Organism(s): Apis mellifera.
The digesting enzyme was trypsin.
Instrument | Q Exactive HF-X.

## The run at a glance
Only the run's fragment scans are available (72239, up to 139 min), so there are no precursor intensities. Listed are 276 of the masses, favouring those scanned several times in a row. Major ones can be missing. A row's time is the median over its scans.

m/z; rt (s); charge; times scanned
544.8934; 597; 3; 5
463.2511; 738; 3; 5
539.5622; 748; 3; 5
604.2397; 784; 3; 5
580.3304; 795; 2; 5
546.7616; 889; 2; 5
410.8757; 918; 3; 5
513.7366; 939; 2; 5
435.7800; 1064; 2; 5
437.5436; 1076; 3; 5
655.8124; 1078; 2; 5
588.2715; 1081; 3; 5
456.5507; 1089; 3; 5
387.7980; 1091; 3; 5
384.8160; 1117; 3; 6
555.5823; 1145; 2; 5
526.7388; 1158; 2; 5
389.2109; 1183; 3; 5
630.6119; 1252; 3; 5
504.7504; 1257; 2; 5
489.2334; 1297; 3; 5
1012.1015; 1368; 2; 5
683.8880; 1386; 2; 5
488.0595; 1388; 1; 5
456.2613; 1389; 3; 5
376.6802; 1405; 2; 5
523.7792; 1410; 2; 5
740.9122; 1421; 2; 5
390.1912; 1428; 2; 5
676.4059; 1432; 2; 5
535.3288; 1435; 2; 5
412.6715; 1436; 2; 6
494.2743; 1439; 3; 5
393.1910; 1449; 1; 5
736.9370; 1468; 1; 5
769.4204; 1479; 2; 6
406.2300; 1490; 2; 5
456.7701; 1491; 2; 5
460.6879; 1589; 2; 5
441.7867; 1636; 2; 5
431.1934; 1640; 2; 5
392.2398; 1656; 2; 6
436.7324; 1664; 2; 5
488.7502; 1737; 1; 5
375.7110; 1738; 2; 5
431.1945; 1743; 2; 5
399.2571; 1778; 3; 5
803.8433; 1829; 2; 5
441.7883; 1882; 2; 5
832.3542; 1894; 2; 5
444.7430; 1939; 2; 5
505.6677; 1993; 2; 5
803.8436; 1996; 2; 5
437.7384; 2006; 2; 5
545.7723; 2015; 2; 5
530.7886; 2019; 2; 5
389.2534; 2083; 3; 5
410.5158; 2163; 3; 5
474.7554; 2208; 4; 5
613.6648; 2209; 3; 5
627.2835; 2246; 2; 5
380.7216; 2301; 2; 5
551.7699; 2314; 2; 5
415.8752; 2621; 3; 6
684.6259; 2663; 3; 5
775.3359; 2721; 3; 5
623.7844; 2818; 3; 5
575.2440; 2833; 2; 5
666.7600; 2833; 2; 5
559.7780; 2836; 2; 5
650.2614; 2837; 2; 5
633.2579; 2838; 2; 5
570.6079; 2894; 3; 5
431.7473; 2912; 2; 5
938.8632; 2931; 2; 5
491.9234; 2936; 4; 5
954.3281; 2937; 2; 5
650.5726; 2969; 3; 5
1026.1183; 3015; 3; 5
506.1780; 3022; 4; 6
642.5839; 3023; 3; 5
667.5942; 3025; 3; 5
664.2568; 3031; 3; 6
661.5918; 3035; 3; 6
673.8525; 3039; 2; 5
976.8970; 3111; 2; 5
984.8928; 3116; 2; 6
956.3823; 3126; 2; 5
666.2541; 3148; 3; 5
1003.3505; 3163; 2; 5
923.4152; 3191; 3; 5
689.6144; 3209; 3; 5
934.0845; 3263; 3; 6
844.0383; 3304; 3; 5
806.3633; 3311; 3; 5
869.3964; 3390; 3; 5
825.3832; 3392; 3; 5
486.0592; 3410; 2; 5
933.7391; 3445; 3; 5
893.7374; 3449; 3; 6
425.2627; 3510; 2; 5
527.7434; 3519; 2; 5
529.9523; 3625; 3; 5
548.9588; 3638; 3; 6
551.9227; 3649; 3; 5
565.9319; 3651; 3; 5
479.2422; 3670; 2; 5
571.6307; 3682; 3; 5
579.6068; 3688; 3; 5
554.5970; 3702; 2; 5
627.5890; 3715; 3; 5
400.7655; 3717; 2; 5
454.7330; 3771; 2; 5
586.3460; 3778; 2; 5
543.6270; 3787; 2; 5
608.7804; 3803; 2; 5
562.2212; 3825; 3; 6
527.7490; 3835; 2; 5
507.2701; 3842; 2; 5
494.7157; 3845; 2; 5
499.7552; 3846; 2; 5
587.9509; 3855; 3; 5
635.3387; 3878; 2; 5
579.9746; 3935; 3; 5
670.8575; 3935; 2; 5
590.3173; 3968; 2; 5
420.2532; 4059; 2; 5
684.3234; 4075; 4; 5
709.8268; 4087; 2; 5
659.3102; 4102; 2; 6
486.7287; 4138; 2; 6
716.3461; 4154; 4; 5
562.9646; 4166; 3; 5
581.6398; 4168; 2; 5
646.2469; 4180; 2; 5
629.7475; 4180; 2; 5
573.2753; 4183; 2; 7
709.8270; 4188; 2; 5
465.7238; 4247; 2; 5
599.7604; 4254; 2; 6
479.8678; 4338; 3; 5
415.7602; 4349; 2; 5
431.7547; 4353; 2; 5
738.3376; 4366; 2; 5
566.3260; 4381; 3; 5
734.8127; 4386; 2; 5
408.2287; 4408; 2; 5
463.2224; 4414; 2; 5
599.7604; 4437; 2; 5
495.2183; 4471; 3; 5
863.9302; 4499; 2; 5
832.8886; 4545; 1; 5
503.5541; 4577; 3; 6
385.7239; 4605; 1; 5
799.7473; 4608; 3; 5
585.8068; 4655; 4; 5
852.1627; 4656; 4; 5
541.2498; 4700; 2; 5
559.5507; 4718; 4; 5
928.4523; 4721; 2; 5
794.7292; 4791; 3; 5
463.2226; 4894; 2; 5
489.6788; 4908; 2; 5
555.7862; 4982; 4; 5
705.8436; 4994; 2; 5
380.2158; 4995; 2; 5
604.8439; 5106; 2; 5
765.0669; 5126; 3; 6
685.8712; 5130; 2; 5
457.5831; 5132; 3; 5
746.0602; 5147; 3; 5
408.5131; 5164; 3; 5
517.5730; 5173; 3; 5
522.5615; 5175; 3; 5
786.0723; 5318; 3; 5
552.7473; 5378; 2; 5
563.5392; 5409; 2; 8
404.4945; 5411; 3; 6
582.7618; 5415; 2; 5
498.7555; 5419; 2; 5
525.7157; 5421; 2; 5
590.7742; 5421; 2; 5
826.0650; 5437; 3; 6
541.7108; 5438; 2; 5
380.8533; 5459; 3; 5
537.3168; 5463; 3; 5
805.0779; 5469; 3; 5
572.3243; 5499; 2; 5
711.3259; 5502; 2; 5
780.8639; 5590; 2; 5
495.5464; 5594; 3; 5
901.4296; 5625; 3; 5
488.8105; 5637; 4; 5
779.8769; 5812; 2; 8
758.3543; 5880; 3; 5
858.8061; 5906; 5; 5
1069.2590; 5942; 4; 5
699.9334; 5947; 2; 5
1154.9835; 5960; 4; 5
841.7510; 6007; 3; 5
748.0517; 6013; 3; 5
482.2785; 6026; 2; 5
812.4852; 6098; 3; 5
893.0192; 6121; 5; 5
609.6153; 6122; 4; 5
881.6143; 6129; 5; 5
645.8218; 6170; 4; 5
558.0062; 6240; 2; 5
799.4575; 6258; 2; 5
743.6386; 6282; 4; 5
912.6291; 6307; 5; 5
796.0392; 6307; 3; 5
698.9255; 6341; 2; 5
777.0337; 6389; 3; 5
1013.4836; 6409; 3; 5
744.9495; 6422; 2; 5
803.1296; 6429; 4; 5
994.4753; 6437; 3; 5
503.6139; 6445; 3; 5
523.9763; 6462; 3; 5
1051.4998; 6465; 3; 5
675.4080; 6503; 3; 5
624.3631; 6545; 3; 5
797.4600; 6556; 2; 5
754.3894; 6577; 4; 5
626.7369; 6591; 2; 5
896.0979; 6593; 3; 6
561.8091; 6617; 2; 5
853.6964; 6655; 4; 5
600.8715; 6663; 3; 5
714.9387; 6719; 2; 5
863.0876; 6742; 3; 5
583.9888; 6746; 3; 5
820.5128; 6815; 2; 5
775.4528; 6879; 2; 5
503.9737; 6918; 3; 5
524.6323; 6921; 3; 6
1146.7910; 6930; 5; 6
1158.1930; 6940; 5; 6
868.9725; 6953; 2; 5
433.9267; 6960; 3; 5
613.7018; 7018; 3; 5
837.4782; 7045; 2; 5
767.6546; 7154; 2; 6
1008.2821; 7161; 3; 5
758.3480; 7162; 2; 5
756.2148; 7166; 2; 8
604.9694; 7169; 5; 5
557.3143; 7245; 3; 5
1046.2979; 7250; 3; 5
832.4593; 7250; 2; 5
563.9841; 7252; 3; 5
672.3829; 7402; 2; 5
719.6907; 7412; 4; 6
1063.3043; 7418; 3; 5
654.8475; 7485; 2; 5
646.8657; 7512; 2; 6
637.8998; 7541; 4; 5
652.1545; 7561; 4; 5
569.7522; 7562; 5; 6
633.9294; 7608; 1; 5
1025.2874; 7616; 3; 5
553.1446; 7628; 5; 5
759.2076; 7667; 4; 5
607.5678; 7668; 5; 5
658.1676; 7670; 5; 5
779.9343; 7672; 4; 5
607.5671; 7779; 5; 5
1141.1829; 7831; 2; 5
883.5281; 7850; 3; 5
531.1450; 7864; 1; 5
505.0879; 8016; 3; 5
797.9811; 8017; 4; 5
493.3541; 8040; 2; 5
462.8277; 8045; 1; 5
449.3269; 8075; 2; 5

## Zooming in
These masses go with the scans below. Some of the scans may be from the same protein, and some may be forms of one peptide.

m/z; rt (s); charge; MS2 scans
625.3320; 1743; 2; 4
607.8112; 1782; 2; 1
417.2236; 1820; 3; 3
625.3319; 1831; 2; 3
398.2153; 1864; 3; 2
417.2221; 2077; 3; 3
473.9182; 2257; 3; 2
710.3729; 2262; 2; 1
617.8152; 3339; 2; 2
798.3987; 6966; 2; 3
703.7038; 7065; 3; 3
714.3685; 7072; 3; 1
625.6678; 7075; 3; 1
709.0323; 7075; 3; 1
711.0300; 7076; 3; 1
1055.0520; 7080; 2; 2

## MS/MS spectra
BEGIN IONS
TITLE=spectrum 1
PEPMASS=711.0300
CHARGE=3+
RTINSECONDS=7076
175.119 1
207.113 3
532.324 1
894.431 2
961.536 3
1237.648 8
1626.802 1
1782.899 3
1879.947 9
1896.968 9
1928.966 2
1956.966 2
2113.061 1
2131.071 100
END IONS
Marked peaks: 175.119 = y1; 532.324 = y4; 961.536 = y7; 1237.648 = y9; 1896.968 = y16; 894.431 = b9; 1956.966 = b17; 1626.802 = y13-NH3; 1782.899 = y15-NH3; 1879.947 = y16-NH3; 207.113 = a2; 1928.966 = a17; 2131.071 = prec
Putative peptide: SFPGVGVIDFESWRPIFR + a sodium ion in place of a proton (+21.982 Da) (site open)
How sure: 40%
Lower-ranked matches: none of these - 60%
From: Hyaluronidase (Q08169), if the peptide is right

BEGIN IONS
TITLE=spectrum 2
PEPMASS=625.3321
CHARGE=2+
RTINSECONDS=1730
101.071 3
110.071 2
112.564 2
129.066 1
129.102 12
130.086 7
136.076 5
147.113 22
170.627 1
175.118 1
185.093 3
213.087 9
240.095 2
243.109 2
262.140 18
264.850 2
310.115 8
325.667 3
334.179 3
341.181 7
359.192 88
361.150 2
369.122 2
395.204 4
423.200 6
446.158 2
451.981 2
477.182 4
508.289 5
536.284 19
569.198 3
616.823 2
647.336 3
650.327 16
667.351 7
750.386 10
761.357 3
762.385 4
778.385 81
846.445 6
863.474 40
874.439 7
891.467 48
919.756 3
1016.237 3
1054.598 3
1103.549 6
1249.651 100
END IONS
Marked peaks: 147.113 = y1; 262.140 = y2; 359.192 = y3; 310.115 = b2; 423.200 = b3; 536.284 = b4; 650.327 = b5; 325.667 = b5 2+; 778.385 = b6; 891.467 = b7; 1103.549 = b9; 129.102 = y1-H2O; 130.086 = y1-NH3; 341.181 = y3-H2O; 761.357 = b6-NH3; 874.439 = b7-NH3; 395.204 = a3; 508.289 = a4; 750.386 = a6; 863.474 = a7; 616.823 = prec-NH3 2+; 1249.651 = prec; 185.093 = internal PD-CO; 213.087 = internal PD; 243.109 = internal NQ; 101.071 = Q immonium; 110.071 = H immonium
Putative peptide: DH[Carbamidomethyl]LINQIPDK
How sure: 35%
Lower-ranked matches: [Carbamidomethyl]-DHLINQIPDK - 25%; D[Carbamidomethyl]HLINQIPDK - 15%; none of these - 25%
The doubt is over which residue is modified.
From: Hyaluronidase (Q08169), if the peptide is right

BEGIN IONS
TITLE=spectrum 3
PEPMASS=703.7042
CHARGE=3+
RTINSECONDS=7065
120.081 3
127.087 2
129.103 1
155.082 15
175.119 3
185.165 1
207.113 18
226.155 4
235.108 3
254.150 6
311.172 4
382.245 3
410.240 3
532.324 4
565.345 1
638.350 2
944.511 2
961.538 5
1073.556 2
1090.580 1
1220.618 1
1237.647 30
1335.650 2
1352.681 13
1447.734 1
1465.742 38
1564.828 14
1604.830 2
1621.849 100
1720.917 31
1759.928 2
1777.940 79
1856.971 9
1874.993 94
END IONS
Marked peaks: 175.119 = y1; 532.324 = y4; 961.538 = y7; 1090.580 = y8; 1237.647 = y9; 1352.681 = y10; 1564.828 = y12; 1621.849 = y13; 1720.917 = y14; 1777.940 = y15; 1874.993 = y16; 235.108 = b2; 944.511 = y7-NH3; 1073.556 = y8-NH3; 1220.618 = y9-NH3; 1335.650 = y10-NH3; 1604.830 = y13-NH3; 1759.928 = y15-H2O; 1856.971 = y16-H2O; 207.113 = a2; 127.087 = internal PG-CO; 155.082 = internal PG; 254.150 = internal PGV; 311.172 = internal PGVG; 410.240 = internal PGVGV; 120.081 = F immonium
Putative peptide: SFPGVGVIDFESWRPIFR
How sure: 99%
From: Hyaluronidase (Q08169)

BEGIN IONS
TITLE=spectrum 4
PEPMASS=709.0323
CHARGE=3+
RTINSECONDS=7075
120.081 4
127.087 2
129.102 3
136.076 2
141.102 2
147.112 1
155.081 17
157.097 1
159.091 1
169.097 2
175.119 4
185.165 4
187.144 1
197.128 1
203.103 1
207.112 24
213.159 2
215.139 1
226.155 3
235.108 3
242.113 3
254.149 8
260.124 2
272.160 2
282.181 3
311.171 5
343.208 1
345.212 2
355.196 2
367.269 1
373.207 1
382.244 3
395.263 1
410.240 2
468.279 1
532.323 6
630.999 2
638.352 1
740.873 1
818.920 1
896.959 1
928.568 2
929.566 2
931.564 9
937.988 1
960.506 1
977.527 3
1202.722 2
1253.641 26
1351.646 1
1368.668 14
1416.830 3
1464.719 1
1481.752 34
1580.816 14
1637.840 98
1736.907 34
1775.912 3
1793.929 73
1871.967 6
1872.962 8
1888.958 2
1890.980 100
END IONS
Compared with scan 3, the neutral mass is about 15.98 Da heavier. The peaks in common include that scan's b2, y1 and y4. Moved by the same mass: scan 3's y7 to 977.527, y9 to 1253.641, y10 to 1368.668, y12 to 1580.816, y13 to 1637.840.
Marked peaks: 175.119 = y1; 532.323 = y4; 977.527 = y7; 1253.641 = y9; 1368.668 = y10; 1481.752 = y11; 1580.816 = y12; 1637.840 = y13; 1736.907 = y14; 1793.929 = y15; 1890.980 = y16; 630.999 = y16 3+; 235.108 = b2; 960.506 = y7-NH3; 1351.646 = y10-NH3; 1464.719 = y11-NH3; 1775.912 = y15-H2O; 1872.962 = y16-H2O; 207.112 = a2; 127.087 = internal PG-CO; 129.102 = internal GV-CO; 155.081 = internal PG; 157.097 = internal GV; 185.165 = internal VI-CO; 213.159 = internal VI; 254.149 = internal PGV; 311.171 = internal PGVG; 410.240 = internal PGVGV; 120.081 = F immonium; 159.091 = W immonium
Putative peptide: SFPGVGVIDFESW[Oxidation]RPIFR
How sure: 70%
Lower-ranked matches: none of these - 30%
From: Hyaluronidase (Q08169), if the peptide is right

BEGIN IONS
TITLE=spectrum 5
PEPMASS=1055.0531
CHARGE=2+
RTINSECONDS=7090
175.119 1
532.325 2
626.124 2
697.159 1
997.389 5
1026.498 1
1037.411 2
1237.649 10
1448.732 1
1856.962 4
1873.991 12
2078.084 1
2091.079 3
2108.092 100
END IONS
Same neutral mass as scan 3, in a different charge state and at about the same time. Shared peaks include that scan's y1, y4 and y9.
Marked peaks: 175.119 = y1; 532.325 = y4; 1237.649 = y9; 1448.732 = y11-NH3; 1856.962 = y16-H2O
Putative peptide: SFPGVGVIDFESWRPIFR
How sure: 60%
Lower-ranked matches: none of these - 40%
From: Hyaluronidase (Q08169), if the peptide is right

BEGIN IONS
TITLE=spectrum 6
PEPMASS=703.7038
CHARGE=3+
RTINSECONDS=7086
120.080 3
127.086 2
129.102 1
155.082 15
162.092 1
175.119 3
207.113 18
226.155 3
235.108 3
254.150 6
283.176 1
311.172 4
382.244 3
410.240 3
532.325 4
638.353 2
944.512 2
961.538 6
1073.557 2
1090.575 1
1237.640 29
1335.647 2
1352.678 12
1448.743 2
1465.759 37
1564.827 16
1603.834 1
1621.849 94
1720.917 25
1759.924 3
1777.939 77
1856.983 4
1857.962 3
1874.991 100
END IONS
The same precursor as scan 3 and at about the same time. The peaks in common include that scan's y8, y9, y10, y12, y13, y14, y15 and y16.
Marked peaks: 175.119 = y1; 532.325 = y4; 961.538 = y7; 1090.575 = y8; 1237.640 = y9; 1352.678 = y10; 1465.759 = y11; 1564.827 = y12; 1621.849 = y13; 1720.917 = y14; 1777.939 = y15; 1874.991 = y16; 235.108 = b2; 944.512 = y7-NH3; 1073.557 = y8-NH3; 1335.647 = y10-NH3; 1448.743 = y11-NH3; 1603.834 = y13-H2O; 1759.924 = y15-H2O; 1856.983 = y16-H2O; 1857.962 = y16-NH3; 207.113 = a2; 127.086 = internal PG-CO; 155.082 = internal PG; 254.150 = internal PGV; 311.172 = internal PGVG; 410.240 = internal PGVGV; 120.080 = F immonium
Putative peptide: SFPGVGVIDFESWRPIFR
How sure: 99%
From: Hyaluronidase (Q08169)

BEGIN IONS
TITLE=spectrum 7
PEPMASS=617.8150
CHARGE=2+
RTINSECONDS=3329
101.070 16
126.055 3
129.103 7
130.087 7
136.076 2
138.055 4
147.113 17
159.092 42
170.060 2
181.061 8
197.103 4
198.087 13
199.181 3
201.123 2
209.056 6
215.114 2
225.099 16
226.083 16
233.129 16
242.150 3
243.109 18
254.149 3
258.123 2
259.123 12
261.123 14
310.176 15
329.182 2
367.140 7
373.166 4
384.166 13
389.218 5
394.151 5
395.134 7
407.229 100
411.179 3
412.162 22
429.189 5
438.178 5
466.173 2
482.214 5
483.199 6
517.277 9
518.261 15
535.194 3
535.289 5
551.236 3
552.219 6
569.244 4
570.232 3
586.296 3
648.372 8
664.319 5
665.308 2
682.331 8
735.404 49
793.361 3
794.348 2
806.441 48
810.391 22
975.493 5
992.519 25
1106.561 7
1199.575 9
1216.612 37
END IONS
Marked peaks: 147.113 = y1; 310.176 = y2; 407.229 = y3; 535.289 = y4; 648.372 = y5; 735.404 = y6; 806.441 = y7; 992.519 = y8; 1106.561 = y9; 243.109 = b2; 429.189 = b3; 129.103 = y1-H2O; 130.087 = y1-NH3; 389.218 = y3-H2O; 517.277 = y4-H2O; 518.261 = y4-NH3; 975.493 = y8-NH3; 225.099 = b2-H2O; 226.083 = b2-NH3; 411.179 = b3-H2O; 412.162 = b3-NH3; 482.214 = b4-H2O; 483.199 = b4-NH3; 569.244 = b5-H2O; 570.232 = b5-NH3; 682.331 = b6-H2O; 810.391 = b7-H2O; 101.070 = a1; 215.114 = a2; 201.123 = internal SL; 233.129 = internal PY-CO; 242.150 = internal LQ; 258.123 = internal WA; 261.123 = internal PY; 329.182 = internal SLQ; 136.076 = Y immonium; 159.092 = W immonium
Putative peptide: QNWASLQPYK
How sure: 99%
From: Hyaluronidase (Q08169)

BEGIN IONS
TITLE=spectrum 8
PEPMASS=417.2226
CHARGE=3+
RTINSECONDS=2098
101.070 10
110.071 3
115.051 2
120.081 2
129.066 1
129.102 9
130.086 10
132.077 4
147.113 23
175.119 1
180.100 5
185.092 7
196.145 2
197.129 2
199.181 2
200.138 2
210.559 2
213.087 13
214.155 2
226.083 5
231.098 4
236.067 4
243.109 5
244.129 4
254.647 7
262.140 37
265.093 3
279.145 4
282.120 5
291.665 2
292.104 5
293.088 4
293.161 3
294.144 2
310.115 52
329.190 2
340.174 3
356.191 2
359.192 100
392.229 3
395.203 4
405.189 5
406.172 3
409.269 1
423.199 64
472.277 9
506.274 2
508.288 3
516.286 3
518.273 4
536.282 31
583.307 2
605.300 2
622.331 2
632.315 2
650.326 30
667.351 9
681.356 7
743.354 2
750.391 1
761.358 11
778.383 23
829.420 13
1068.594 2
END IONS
Marked peaks: 147.113 = y1; 262.140 = y2; 359.192 = y3; 180.100 = y3 2+; 472.277 = y4; 310.115 = b2; 423.199 = b3; 536.282 = b4; 650.326 = b5; 778.383 = b6; 129.102 = y1-H2O; 130.086 = y1-NH3; 244.129 = y2-H2O; 583.307 = y5-NH3; 291.665 = y5-H2O 2+; 292.104 = b2-H2O; 405.189 = b3-H2O; 518.273 = b4-H2O; 632.315 = b5-H2O; 761.358 = b6-NH3; 282.120 = a2; 395.203 = a3; 508.288 = a4; 622.331 = a5; 750.391 = a6; 185.092 = internal PD-CO; 213.087 = internal PD; 243.109 = internal NQ; 356.191 = internal INQ; 101.070 = Q immonium; 110.071 = H immonium
Putative peptide: DH[Carbamidomethyl]LINQIPDK
How sure: 35%
Lower-ranked matches: [Carbamidomethyl]-DHLINQIPDK - 20%; D[Carbamidomethyl]HLINQIPDK - 15%; none of these - 30%
The doubt is over which residue is modified.
From: Hyaluronidase (Q08169), if the peptide is right

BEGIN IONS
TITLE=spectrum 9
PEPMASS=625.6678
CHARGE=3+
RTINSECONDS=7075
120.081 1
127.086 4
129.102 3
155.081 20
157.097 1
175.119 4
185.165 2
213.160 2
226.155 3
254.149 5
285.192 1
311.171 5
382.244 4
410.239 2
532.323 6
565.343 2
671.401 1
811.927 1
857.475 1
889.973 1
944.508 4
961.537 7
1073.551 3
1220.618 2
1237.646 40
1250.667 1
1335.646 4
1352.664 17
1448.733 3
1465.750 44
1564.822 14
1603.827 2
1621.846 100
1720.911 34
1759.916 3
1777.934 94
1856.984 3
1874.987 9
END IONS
Relative to scan 6, the neutral mass is about 234.11 Da lighter. Recurring here: scan 6's y7, y9, y10, y11, y12, y13, y14 and y15.
Marked peaks: 175.119 = y1; 532.323 = y4; 961.537 = y7; 1237.646 = y9; 1352.664 = y10; 1465.750 = y11; 1564.822 = y12; 1621.846 = y13; 1720.911 = y14; 1777.934 = y15; 155.081 = b2; 254.149 = b3; 311.171 = b4; 410.239 = b5; 671.401 = y5-NH3; 857.475 = y6-NH3; 944.508 = y7-NH3; 1073.551 = y8-NH3; 1220.618 = y9-NH3; 1335.646 = y10-NH3; 1448.733 = y11-NH3; 1603.827 = y13-H2O; 1759.916 = y15-H2O; 127.086 = a2; 226.155 = a3; 382.244 = a5; 1874.987 = prec; 129.102 = internal GV-CO; 157.097 = internal GV; 185.165 = internal VI-CO; 213.160 = internal VI; 120.081 = F immonium
Putative peptide: PGVGVIDFESWRPIFR
How sure: 99%
From: Hyaluronidase (Q08169)

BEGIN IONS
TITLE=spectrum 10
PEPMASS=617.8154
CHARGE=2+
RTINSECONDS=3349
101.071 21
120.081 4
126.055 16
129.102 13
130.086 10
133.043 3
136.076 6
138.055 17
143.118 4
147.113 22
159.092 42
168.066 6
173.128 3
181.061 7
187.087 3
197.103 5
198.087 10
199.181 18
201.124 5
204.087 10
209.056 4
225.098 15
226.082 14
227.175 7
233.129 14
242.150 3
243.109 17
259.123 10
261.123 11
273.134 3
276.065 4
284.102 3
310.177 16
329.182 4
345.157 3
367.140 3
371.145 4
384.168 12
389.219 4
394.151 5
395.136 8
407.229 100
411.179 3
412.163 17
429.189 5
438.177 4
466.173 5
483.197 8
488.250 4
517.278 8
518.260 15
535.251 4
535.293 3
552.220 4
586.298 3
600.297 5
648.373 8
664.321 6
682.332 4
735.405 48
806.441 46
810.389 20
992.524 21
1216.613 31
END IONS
Same precursor as scan 7 and at about the same time. Shared peaks include that scan's y1, y2, y3, y4, y5, y6, y7 and y8.
Marked peaks: 147.113 = y1; 310.177 = y2; 407.229 = y3; 535.293 = y4; 648.373 = y5; 735.405 = y6; 806.441 = y7; 992.524 = y8; 243.109 = b2; 429.189 = b3; 129.102 = y1-H2O; 130.086 = y1-NH3; 389.219 = y3-H2O; 517.278 = y4-H2O; 518.260 = y4-NH3; 488.250 = y8-NH3 2+; 225.098 = b2-H2O; 226.082 = b2-NH3; 411.179 = b3-H2O; 412.163 = b3-NH3; 483.197 = b4-NH3; 682.332 = b6-H2O; 810.389 = b7-H2O; 101.071 = a1; 173.128 = internal SL-CO; 201.124 = internal SL; 233.129 = internal PY-CO; 242.150 = internal LQ; 261.123 = internal PY; 329.182 = internal SLQ; 345.157 = internal WAS; 136.076 = Y immonium; 159.092 = W immonium
Putative peptide: QNWASLQPYK
How sure: 99%
From: Hyaluronidase (Q08169)

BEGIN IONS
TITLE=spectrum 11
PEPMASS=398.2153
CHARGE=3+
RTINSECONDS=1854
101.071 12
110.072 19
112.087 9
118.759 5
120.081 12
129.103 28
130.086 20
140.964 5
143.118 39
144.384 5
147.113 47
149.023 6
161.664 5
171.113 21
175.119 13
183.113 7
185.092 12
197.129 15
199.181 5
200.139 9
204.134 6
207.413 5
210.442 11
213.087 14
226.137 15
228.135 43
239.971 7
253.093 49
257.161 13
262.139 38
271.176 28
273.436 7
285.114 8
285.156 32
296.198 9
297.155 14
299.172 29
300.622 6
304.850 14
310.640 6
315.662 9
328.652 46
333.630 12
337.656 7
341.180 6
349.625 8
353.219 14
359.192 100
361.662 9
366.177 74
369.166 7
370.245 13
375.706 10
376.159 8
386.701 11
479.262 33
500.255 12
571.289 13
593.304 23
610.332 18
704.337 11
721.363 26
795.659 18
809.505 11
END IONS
Marked peaks: 147.113 = y1; 262.139 = y2; 359.192 = y3; 253.093 = b2; 366.177 = b3; 479.262 = b4; 593.304 = b5; 297.155 = b5 2+; 721.363 = b6; 129.103 = y1-H2O; 130.086 = y1-NH3; 341.180 = y3-H2O; 704.337 = b6-NH3; 185.092 = internal PD-CO; 200.139 = internal IN-CO; 213.087 = internal PD; 228.135 = internal IN; 101.071 = Q immonium; 110.072 = H immonium
Putative peptide: DHLINQIPDK
How sure: 99%
From: Hyaluronidase (Q08169)

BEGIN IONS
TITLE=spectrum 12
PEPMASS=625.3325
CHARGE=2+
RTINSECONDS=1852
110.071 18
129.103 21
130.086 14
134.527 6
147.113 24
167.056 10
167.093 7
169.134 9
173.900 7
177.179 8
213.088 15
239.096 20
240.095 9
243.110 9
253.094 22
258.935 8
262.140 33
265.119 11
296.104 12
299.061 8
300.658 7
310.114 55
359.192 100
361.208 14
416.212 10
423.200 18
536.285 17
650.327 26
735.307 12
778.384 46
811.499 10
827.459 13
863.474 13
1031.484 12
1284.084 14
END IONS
Compared with scan 11, this peptide measures about 57.03 Da heavier. The peaks in common include scan 11's y1, y2 and y3. Shifted by that mass: that scan's b2 to 310.114, b3 to 423.200, b4 to 536.285, b5 to 650.327, b6 to 778.384.
Marked peaks: 147.113 = y1; 262.140 = y2; 359.192 = y3; 827.459 = y7; 310.114 = b2; 423.200 = b3; 536.285 = b4; 650.327 = b5; 778.384 = b6; 129.103 = y1-H2O; 130.086 = y1-NH3; 213.088 = internal PD; 243.110 = internal NQ; 110.071 = H immonium
Putative peptide: [Carbamidomethyl]-DHLINQIPDK
How sure: 55%
Lower-ranked matches: DH[Carbamidomethyl]LINQIPDK - 10%; D[Carbamidomethyl]HLINQIPDK - 5%; none of these - 30%
The doubt is over which residue is modified.
From: Hyaluronidase (Q08169), if the peptide is right

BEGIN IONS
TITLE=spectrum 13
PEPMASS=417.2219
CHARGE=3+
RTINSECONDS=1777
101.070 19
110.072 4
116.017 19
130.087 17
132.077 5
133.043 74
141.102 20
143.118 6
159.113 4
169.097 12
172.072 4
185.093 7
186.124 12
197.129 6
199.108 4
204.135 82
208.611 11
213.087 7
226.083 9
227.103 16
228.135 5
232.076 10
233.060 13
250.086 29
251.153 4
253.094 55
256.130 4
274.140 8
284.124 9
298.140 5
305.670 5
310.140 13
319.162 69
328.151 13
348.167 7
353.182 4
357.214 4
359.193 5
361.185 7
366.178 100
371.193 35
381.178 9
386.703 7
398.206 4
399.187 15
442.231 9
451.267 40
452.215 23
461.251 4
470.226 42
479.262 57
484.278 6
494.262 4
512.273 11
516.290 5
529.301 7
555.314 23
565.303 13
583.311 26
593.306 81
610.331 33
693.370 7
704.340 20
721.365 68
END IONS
Against scan 11, the neutral mass is about 57.02 Da heavier. Recurring here: that scan's b2, b3, b4, b5 and b6. Shifted by that mass: that scan's y1 to 204.135, y2 to 319.162.
Marked peaks: 204.135 = y1; 319.162 = y2; 208.611 = y3 2+; 529.301 = y4; 253.094 = b2; 366.178 = b3; 479.262 = b4; 593.306 = b5; 721.365 = b6; 361.185 = b6 2+; 186.124 = y1-H2O; 398.206 = y3-H2O; 399.187 = y3-NH3; 512.273 = y4-NH3; 348.167 = b3-H2O; 461.251 = b4-H2O; 704.340 = b6-NH3; 451.267 = a4; 693.370 = a6; 185.093 = internal PD-CO; 213.087 = internal PD; 228.135 = internal IN; 251.153 = internal HL; 101.070 = Q immonium; 110.072 = H immonium
Putative peptide: DHLINQIPDK[Carbamidomethyl]
How sure: 70%
Lower-ranked matches: none of these - 30%
From: Hyaluronidase (Q08169), if the peptide is right

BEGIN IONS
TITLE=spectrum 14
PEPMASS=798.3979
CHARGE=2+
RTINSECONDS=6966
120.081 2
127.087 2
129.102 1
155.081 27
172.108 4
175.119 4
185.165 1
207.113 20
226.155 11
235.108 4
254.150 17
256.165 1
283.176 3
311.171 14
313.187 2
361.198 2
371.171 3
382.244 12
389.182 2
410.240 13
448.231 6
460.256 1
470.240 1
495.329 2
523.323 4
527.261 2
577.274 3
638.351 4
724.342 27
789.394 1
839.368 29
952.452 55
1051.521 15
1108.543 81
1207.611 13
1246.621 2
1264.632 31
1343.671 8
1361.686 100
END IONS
Against scan 6, this peptide measures about 513.31 Da lighter. Shared peaks include scan 6's b2 and y1. Shifted by that mass: that scan's y7 to 448.231 (y3 here), y8 to 577.274 (y4 here), y9 to 724.342 (y5 here), y10 to 839.368 (y6 here), y11 to 952.452 (y7 here).
Marked peaks: 175.119 = y1; 361.198 = y2; 448.231 = y3; 577.274 = y4; 724.342 = y5; 839.368 = y6; 952.452 = y7; 1051.521 = y8; 1108.543 = y9; 1207.611 = y10; 1264.632 = y11; 1361.686 = y12; 235.108 = b2; 389.182 = b4; 1246.621 = y11-H2O; 1343.671 = y12-H2O; 371.171 = b4-H2O; 470.240 = b5-H2O; 527.261 = b6-H2O; 207.113 = a2; 789.394 = prec-H2O 2+; 127.087 = internal PG-CO; 155.081 = internal PG; 254.150 = internal PGV; 256.165 = internal VGV; 311.171 = internal PGVG; 313.187 = internal GVGV; 410.240 = internal PGVGV; 523.323 = internal PGVGVI; 120.081 = F immonium
Putative peptide: SFPGVGVIDFESWR
How sure: 99%
From: Hyaluronidase (Q08169)

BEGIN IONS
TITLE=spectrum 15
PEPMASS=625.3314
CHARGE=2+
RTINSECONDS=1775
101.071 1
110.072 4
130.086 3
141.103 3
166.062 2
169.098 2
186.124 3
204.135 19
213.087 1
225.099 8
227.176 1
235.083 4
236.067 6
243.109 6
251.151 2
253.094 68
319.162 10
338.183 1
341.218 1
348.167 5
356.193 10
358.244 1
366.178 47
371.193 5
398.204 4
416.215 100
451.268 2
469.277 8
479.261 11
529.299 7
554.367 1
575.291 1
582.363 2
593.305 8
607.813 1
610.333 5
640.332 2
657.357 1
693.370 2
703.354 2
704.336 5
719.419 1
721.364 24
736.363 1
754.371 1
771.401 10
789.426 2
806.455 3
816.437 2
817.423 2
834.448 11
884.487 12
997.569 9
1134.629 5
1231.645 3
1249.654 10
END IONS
Compared with scan 11, the neutral mass is about 57.02 Da heavier. Shared peaks include that scan's b2, b3, b4, b5 and b6. Shifted by that mass: scan 11's y1 to 204.135, y2 to 319.162, y3 to 416.215.
Marked peaks: 204.135 = y1; 319.162 = y2; 416.215 = y3; 529.299 = y4; 657.357 = y5; 771.401 = y6; 884.487 = y7; 997.569 = y8; 1134.629 = y9; 253.094 = b2; 366.178 = b3; 479.261 = b4; 593.305 = b5; 721.364 = b6; 834.448 = b7; 186.124 = y1-H2O; 398.204 = y3-H2O; 640.332 = y5-NH3; 754.371 = y6-NH3; 235.083 = b2-H2O; 348.167 = b3-H2O; 575.291 = b5-H2O; 703.354 = b6-H2O; 704.336 = b6-NH3; 816.437 = b7-H2O; 817.423 = b7-NH3; 225.099 = a2; 338.183 = a3; 451.268 = a4; 693.370 = a6; 806.455 = a7; 1249.654 = prec; 213.087 = internal PD; 227.176 = internal LI; 243.109 = internal NQ; 251.151 = internal HL; 341.218 = internal LIN; 356.193 = internal INQ; 469.277 = internal LINQ; 101.071 = Q immonium; 110.072 = H immonium
Putative peptide: DHLINQIPDK[Carbamidomethyl]
How sure: 70%
Lower-ranked matches: none of these - 30%
From: Hyaluronidase (Q08169), if the peptide is right

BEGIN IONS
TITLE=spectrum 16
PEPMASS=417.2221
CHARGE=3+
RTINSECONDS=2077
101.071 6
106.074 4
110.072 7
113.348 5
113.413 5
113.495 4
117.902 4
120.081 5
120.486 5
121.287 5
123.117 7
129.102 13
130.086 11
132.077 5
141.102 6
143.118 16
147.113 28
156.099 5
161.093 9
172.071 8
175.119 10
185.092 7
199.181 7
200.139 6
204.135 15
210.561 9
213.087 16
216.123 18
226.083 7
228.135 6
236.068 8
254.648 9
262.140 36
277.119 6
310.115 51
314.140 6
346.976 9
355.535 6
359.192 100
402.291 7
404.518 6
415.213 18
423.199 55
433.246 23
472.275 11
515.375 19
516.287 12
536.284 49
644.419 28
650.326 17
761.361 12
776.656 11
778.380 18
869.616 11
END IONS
Marked peaks: 147.113 = y1; 262.140 = y2; 359.192 = y3; 472.275 = y4; 310.115 = b2; 423.199 = b3; 536.284 = b4; 650.326 = b5; 778.380 = b6; 129.102 = y1-H2O; 130.086 = y1-NH3; 761.361 = b6-NH3; 185.092 = internal PD-CO; 200.139 = internal IN-CO; 213.087 = internal PD; 228.135 = internal IN; 101.071 = Q immonium; 110.072 = H immonium
Putative peptide: [Carbamidomethyl]-DHLINQIPDK
How sure: 45%
Lower-ranked matches: DH[Carbamidomethyl]LINQIPDK - 20%; D[Carbamidomethyl]HLINQIPDK - 10%; none of these - 25%
The doubt is over which residue is modified.
From: Hyaluronidase (Q08169), if the peptide is right

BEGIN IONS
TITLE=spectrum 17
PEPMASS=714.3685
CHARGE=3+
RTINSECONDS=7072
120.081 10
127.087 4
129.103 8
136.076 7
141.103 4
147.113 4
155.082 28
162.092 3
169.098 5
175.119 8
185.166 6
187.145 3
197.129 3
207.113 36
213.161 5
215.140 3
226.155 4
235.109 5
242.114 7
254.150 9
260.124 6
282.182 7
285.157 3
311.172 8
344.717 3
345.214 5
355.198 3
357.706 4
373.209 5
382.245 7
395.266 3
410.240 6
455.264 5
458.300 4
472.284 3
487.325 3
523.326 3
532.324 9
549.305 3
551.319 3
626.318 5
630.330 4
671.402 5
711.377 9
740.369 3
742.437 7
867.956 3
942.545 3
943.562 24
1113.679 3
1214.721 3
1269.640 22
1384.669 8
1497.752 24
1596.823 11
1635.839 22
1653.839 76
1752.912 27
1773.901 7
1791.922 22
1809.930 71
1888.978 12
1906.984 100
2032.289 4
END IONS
Against scan 3, the neutral mass is about 31.99 Da heavier. Recurring here: scan 3's b2, y1 and y4. Shifted by that mass: that scan's y9 to 1269.640, y10 to 1384.669, y12 to 1596.823, y13 to 1653.839, y14 to 1752.912.
Marked peaks: 175.119 = y1; 532.324 = y4; 344.717 = y5 2+; 1269.640 = y9; 1384.669 = y10; 1497.752 = y11; 1596.823 = y12; 1653.839 = y13; 1752.912 = y14; 1809.930 = y15; 1906.984 = y16; 235.109 = b2; 671.402 = y5-NH3; 740.369 = y11-H2O 2+; 1635.839 = y13-H2O; 867.956 = y14-H2O 2+; 1791.922 = y15-H2O; 1888.978 = y16-H2O; 207.113 = a2; 127.087 = internal PG-CO; 155.082 = internal PG; 185.166 = internal VI-CO; 213.161 = internal VI; 254.150 = internal PGV; 311.172 = internal PGVG; 410.240 = internal PGVGV; 523.326 = internal PGVGVI; 120.081 = F immonium
Putative peptide: SFPGVGVIDFESW[Dioxidation]RPIFR
How sure: 85%
Lower-ranked matches: none of these - 15%
From: Hyaluronidase (Q08169)

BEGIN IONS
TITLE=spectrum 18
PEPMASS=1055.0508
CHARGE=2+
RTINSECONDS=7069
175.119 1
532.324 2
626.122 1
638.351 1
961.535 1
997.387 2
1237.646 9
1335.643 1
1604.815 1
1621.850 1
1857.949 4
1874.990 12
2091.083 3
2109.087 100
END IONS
The same neutral mass as scan 6, at another charge and at about the same time. Shared peaks include that scan's y1, y4, y7, y9, y13 and y16.
Marked peaks: 175.119 = y1; 532.324 = y4; 961.535 = y7; 1237.646 = y9; 1621.850 = y13; 1874.990 = y16; 1335.643 = y10-NH3; 1604.815 = y13-NH3; 1857.949 = y16-NH3; 2109.087 = prec
Putative peptide: SFPGVGVIDFESWRPIFR
How sure: 90%
From: Hyaluronidase (Q08169)

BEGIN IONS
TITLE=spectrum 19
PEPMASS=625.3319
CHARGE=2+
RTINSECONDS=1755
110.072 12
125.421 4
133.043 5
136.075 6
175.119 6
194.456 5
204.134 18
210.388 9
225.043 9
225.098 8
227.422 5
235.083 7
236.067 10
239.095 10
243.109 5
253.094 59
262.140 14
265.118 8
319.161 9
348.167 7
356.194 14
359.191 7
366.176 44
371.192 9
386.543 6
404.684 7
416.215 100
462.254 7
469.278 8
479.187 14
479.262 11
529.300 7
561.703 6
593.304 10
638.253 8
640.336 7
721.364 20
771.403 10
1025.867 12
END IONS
Compared with scan 11, this peptide measures about 57.03 Da heavier. Recurring here: that scan's b2, b3, b4, b5 and b6. Shifted by that mass: that scan's y1 to 204.134, y2 to 319.161, y3 to 416.215.
Marked peaks: 204.134 = y1; 319.161 = y2; 416.215 = y3; 529.300 = y4; 771.403 = y6; 253.094 = b2; 366.176 = b3; 479.262 = b4; 593.304 = b5; 721.364 = b6; 640.336 = y5-NH3; 235.083 = b2-H2O; 348.167 = b3-H2O; 225.098 = a2; 243.109 = internal NQ; 356.194 = internal INQ; 469.278 = internal LINQ; 110.072 = H immonium
Putative peptide: DHLINQIPDK[Carbamidomethyl]
How sure: 70%
Lower-ranked matches: none of these - 30%
From: Hyaluronidase (Q08169), if the peptide is right

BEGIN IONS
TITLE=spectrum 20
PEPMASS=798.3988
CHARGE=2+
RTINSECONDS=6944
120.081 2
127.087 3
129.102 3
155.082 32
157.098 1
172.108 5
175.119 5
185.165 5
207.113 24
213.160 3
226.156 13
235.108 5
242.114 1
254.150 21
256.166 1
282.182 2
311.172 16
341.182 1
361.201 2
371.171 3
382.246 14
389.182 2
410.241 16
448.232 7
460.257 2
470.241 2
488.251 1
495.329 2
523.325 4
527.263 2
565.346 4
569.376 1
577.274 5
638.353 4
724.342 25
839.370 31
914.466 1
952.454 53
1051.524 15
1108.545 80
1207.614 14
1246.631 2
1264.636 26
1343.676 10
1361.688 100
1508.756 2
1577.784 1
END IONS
The same precursor as scan 14 and at about the same time. Recurring here: that scan's y5, y6, y7, y8, y9, y10, y11 and y12.
Marked peaks: 175.119 = y1; 361.201 = y2; 448.232 = y3; 577.274 = y4; 724.342 = y5; 839.370 = y6; 952.454 = y7; 1051.524 = y8; 1108.545 = y9; 1207.614 = y10; 1264.636 = y11; 1361.688 = y12; 1508.756 = y13; 235.108 = b2; 389.182 = b4; 488.251 = b5; 1246.631 = y11-H2O; 1343.676 = y12-H2O; 371.171 = b4-H2O; 470.241 = b5-H2O; 527.263 = b6-H2O; 207.113 = a2; 460.257 = a5; 127.087 = internal PG-CO; 129.102 = internal GV-CO; 155.082 = internal PG; 157.098 = internal GV; 185.165 = internal VI-CO; 213.160 = internal VI; 254.150 = internal PGV; 256.166 = internal VGV; 311.172 = internal PGVG; 410.241 = internal PGVGV; 523.325 = internal PGVGVI; 120.081 = F immonium
Putative peptide: SFPGVGVIDFESWR
How sure: 99%
From: Hyaluronidase (Q08169)

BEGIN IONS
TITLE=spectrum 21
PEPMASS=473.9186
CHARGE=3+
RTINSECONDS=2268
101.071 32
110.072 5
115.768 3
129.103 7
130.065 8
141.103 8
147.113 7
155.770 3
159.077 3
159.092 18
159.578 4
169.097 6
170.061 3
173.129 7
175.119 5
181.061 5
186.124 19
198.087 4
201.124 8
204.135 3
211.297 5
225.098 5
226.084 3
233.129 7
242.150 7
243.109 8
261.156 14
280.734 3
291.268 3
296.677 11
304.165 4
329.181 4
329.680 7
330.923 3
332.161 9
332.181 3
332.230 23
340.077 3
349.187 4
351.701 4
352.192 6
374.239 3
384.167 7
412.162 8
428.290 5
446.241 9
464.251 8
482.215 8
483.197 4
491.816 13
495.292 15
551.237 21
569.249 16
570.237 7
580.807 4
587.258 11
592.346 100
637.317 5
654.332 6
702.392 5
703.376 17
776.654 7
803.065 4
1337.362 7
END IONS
Compared with scan 10, the neutral mass is about 185.12 Da heavier. The peaks in common include that scan's b2 and y1. Shifted by that mass: that scan's y2 to 495.292 (y3 here), y3 to 592.346 (y4 here).
Marked peaks: 147.113 = y1; 332.230 = y2; 495.292 = y3; 592.346 = y4; 296.677 = y4 2+; 243.109 = b2; 587.258 = b5; 637.317 = b10 2+; 129.103 = y1-H2O; 703.376 = y5-NH3; 352.192 = y5-NH3 2+; 580.807 = y9-NH3 2+; 225.098 = b2-H2O; 226.084 = b2-NH3; 412.162 = b3-NH3; 482.215 = b4-H2O; 483.197 = b4-NH3; 569.249 = b5-H2O; 570.237 = b5-NH3; 101.071 = a1; 159.077 = internal AS; 173.129 = internal SL-CO; 201.124 = internal SL; 242.150 = internal LQ; 329.181 = internal SLQ; 349.187 = internal YK[Carbamidomethyl]; 446.241 = internal PYK[Carbamidomethyl]; 159.092 = W immonium
Putative peptide: QNWASLQPYK[Carbamidomethyl]K
How sure: 85%
Lower-ranked matches: QNWASLQPYKK[Carbamidomethyl] - 5%
The doubt is over which residue is modified.
From: Hyaluronidase (Q08169)

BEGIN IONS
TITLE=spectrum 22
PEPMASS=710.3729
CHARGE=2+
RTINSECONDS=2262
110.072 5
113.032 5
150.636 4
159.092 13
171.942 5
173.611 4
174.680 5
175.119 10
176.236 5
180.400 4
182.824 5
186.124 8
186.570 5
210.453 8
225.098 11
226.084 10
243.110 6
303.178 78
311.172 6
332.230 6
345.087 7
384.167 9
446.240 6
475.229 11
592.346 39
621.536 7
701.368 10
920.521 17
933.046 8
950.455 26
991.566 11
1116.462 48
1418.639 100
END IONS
The same neutral mass as scan 21, in a different charge state and at about the same time. Recurring here: that scan's b2, y2 and y4.
Marked peaks: 332.230 = y2; 592.346 = y4; 920.521 = y7; 991.566 = y8; 243.110 = b2; 225.098 = b2-H2O; 226.084 = b2-NH3; 701.368 = prec-H2O 2+; 446.240 = internal PYK[Carbamidomethyl]; 159.092 = W immonium
Putative peptide: QNWASLQPYK[Carbamidomethyl]K
How sure: 55%
Lower-ranked matches: QNWASLQPYKK[Carbamidomethyl] - 15%; none of these - 30%
The doubt is over which residue is modified.
From: Hyaluronidase (Q08169), if the peptide is right

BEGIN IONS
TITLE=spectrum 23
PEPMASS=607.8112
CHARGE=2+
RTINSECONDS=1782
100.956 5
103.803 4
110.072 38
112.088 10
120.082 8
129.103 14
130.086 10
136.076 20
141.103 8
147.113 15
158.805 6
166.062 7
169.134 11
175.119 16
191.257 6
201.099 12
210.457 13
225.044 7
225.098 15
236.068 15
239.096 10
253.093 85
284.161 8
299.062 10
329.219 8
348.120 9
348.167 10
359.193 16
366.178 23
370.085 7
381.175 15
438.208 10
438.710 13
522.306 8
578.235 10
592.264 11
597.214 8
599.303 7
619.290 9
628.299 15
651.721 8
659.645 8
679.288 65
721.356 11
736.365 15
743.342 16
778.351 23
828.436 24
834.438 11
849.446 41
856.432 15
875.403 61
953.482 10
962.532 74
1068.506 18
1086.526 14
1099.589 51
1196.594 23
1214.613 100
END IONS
Marked peaks: -
Putative peptide: no peptide assigned

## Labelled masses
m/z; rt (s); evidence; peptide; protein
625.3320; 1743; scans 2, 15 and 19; DHLINQIPDK[Carbamidomethyl] (uncertain); Hyaluronidase (Q08169), if the peptide is right
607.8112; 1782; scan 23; unlabelled; -
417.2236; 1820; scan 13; DHLINQIPDK[Carbamidomethyl] (uncertain); Hyaluronidase (Q08169), if the peptide is right
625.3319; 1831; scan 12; [Carbamidomethyl]-DHLINQIPDK (uncertain); Hyaluronidase (Q08169), if the peptide is right
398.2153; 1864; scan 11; DHLINQIPDK; Hyaluronidase (Q08169)
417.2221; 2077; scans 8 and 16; [Carbamidomethyl]-DHLINQIPDK (only a guess); Hyaluronidase (Q08169), if the peptide is right
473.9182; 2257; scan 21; QNWASLQPYK[Carbamidomethyl]K (site uncertain); Hyaluronidase (Q08169)
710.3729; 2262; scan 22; QNWASLQPYK[Carbamidomethyl]K (uncertain); Hyaluronidase (Q08169), if the peptide is right
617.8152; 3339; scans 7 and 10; QNWASLQPYK; Hyaluronidase (Q08169)
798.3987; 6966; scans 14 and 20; SFPGVGVIDFESWR; Hyaluronidase (Q08169)
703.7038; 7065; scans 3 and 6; SFPGVGVIDFESWRPIFR; Hyaluronidase (Q08169)
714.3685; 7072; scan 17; SFPGVGVIDFESW[Dioxidation]RPIFR; Hyaluronidase (Q08169)
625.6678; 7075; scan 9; PGVGVIDFESWRPIFR; Hyaluronidase (Q08169)
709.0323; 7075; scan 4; SFPGVGVIDFESW[Oxidation]RPIFR (uncertain); Hyaluronidase (Q08169), if the peptide is right
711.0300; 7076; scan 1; SFPGVGVIDFESWRPIFR + a sodium ion in place of a proton (+21.982 Da) (site open) (only a guess); Hyaluronidase (Q08169), if the peptide is right
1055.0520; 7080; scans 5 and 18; SFPGVGVIDFESWRPIFR; Hyaluronidase (Q08169)

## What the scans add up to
- Scans 3, 6, 7, 9, 10, 11, 14, 17, 18, 20 and 21: 6 peptides of Hyaluronidase (Q08169). These scans cover residues 125-163 of its 382 residues. Scans 1, 2, 4, 5, 8, 12, 13, 15, 16, 19 and 22 may belong here too.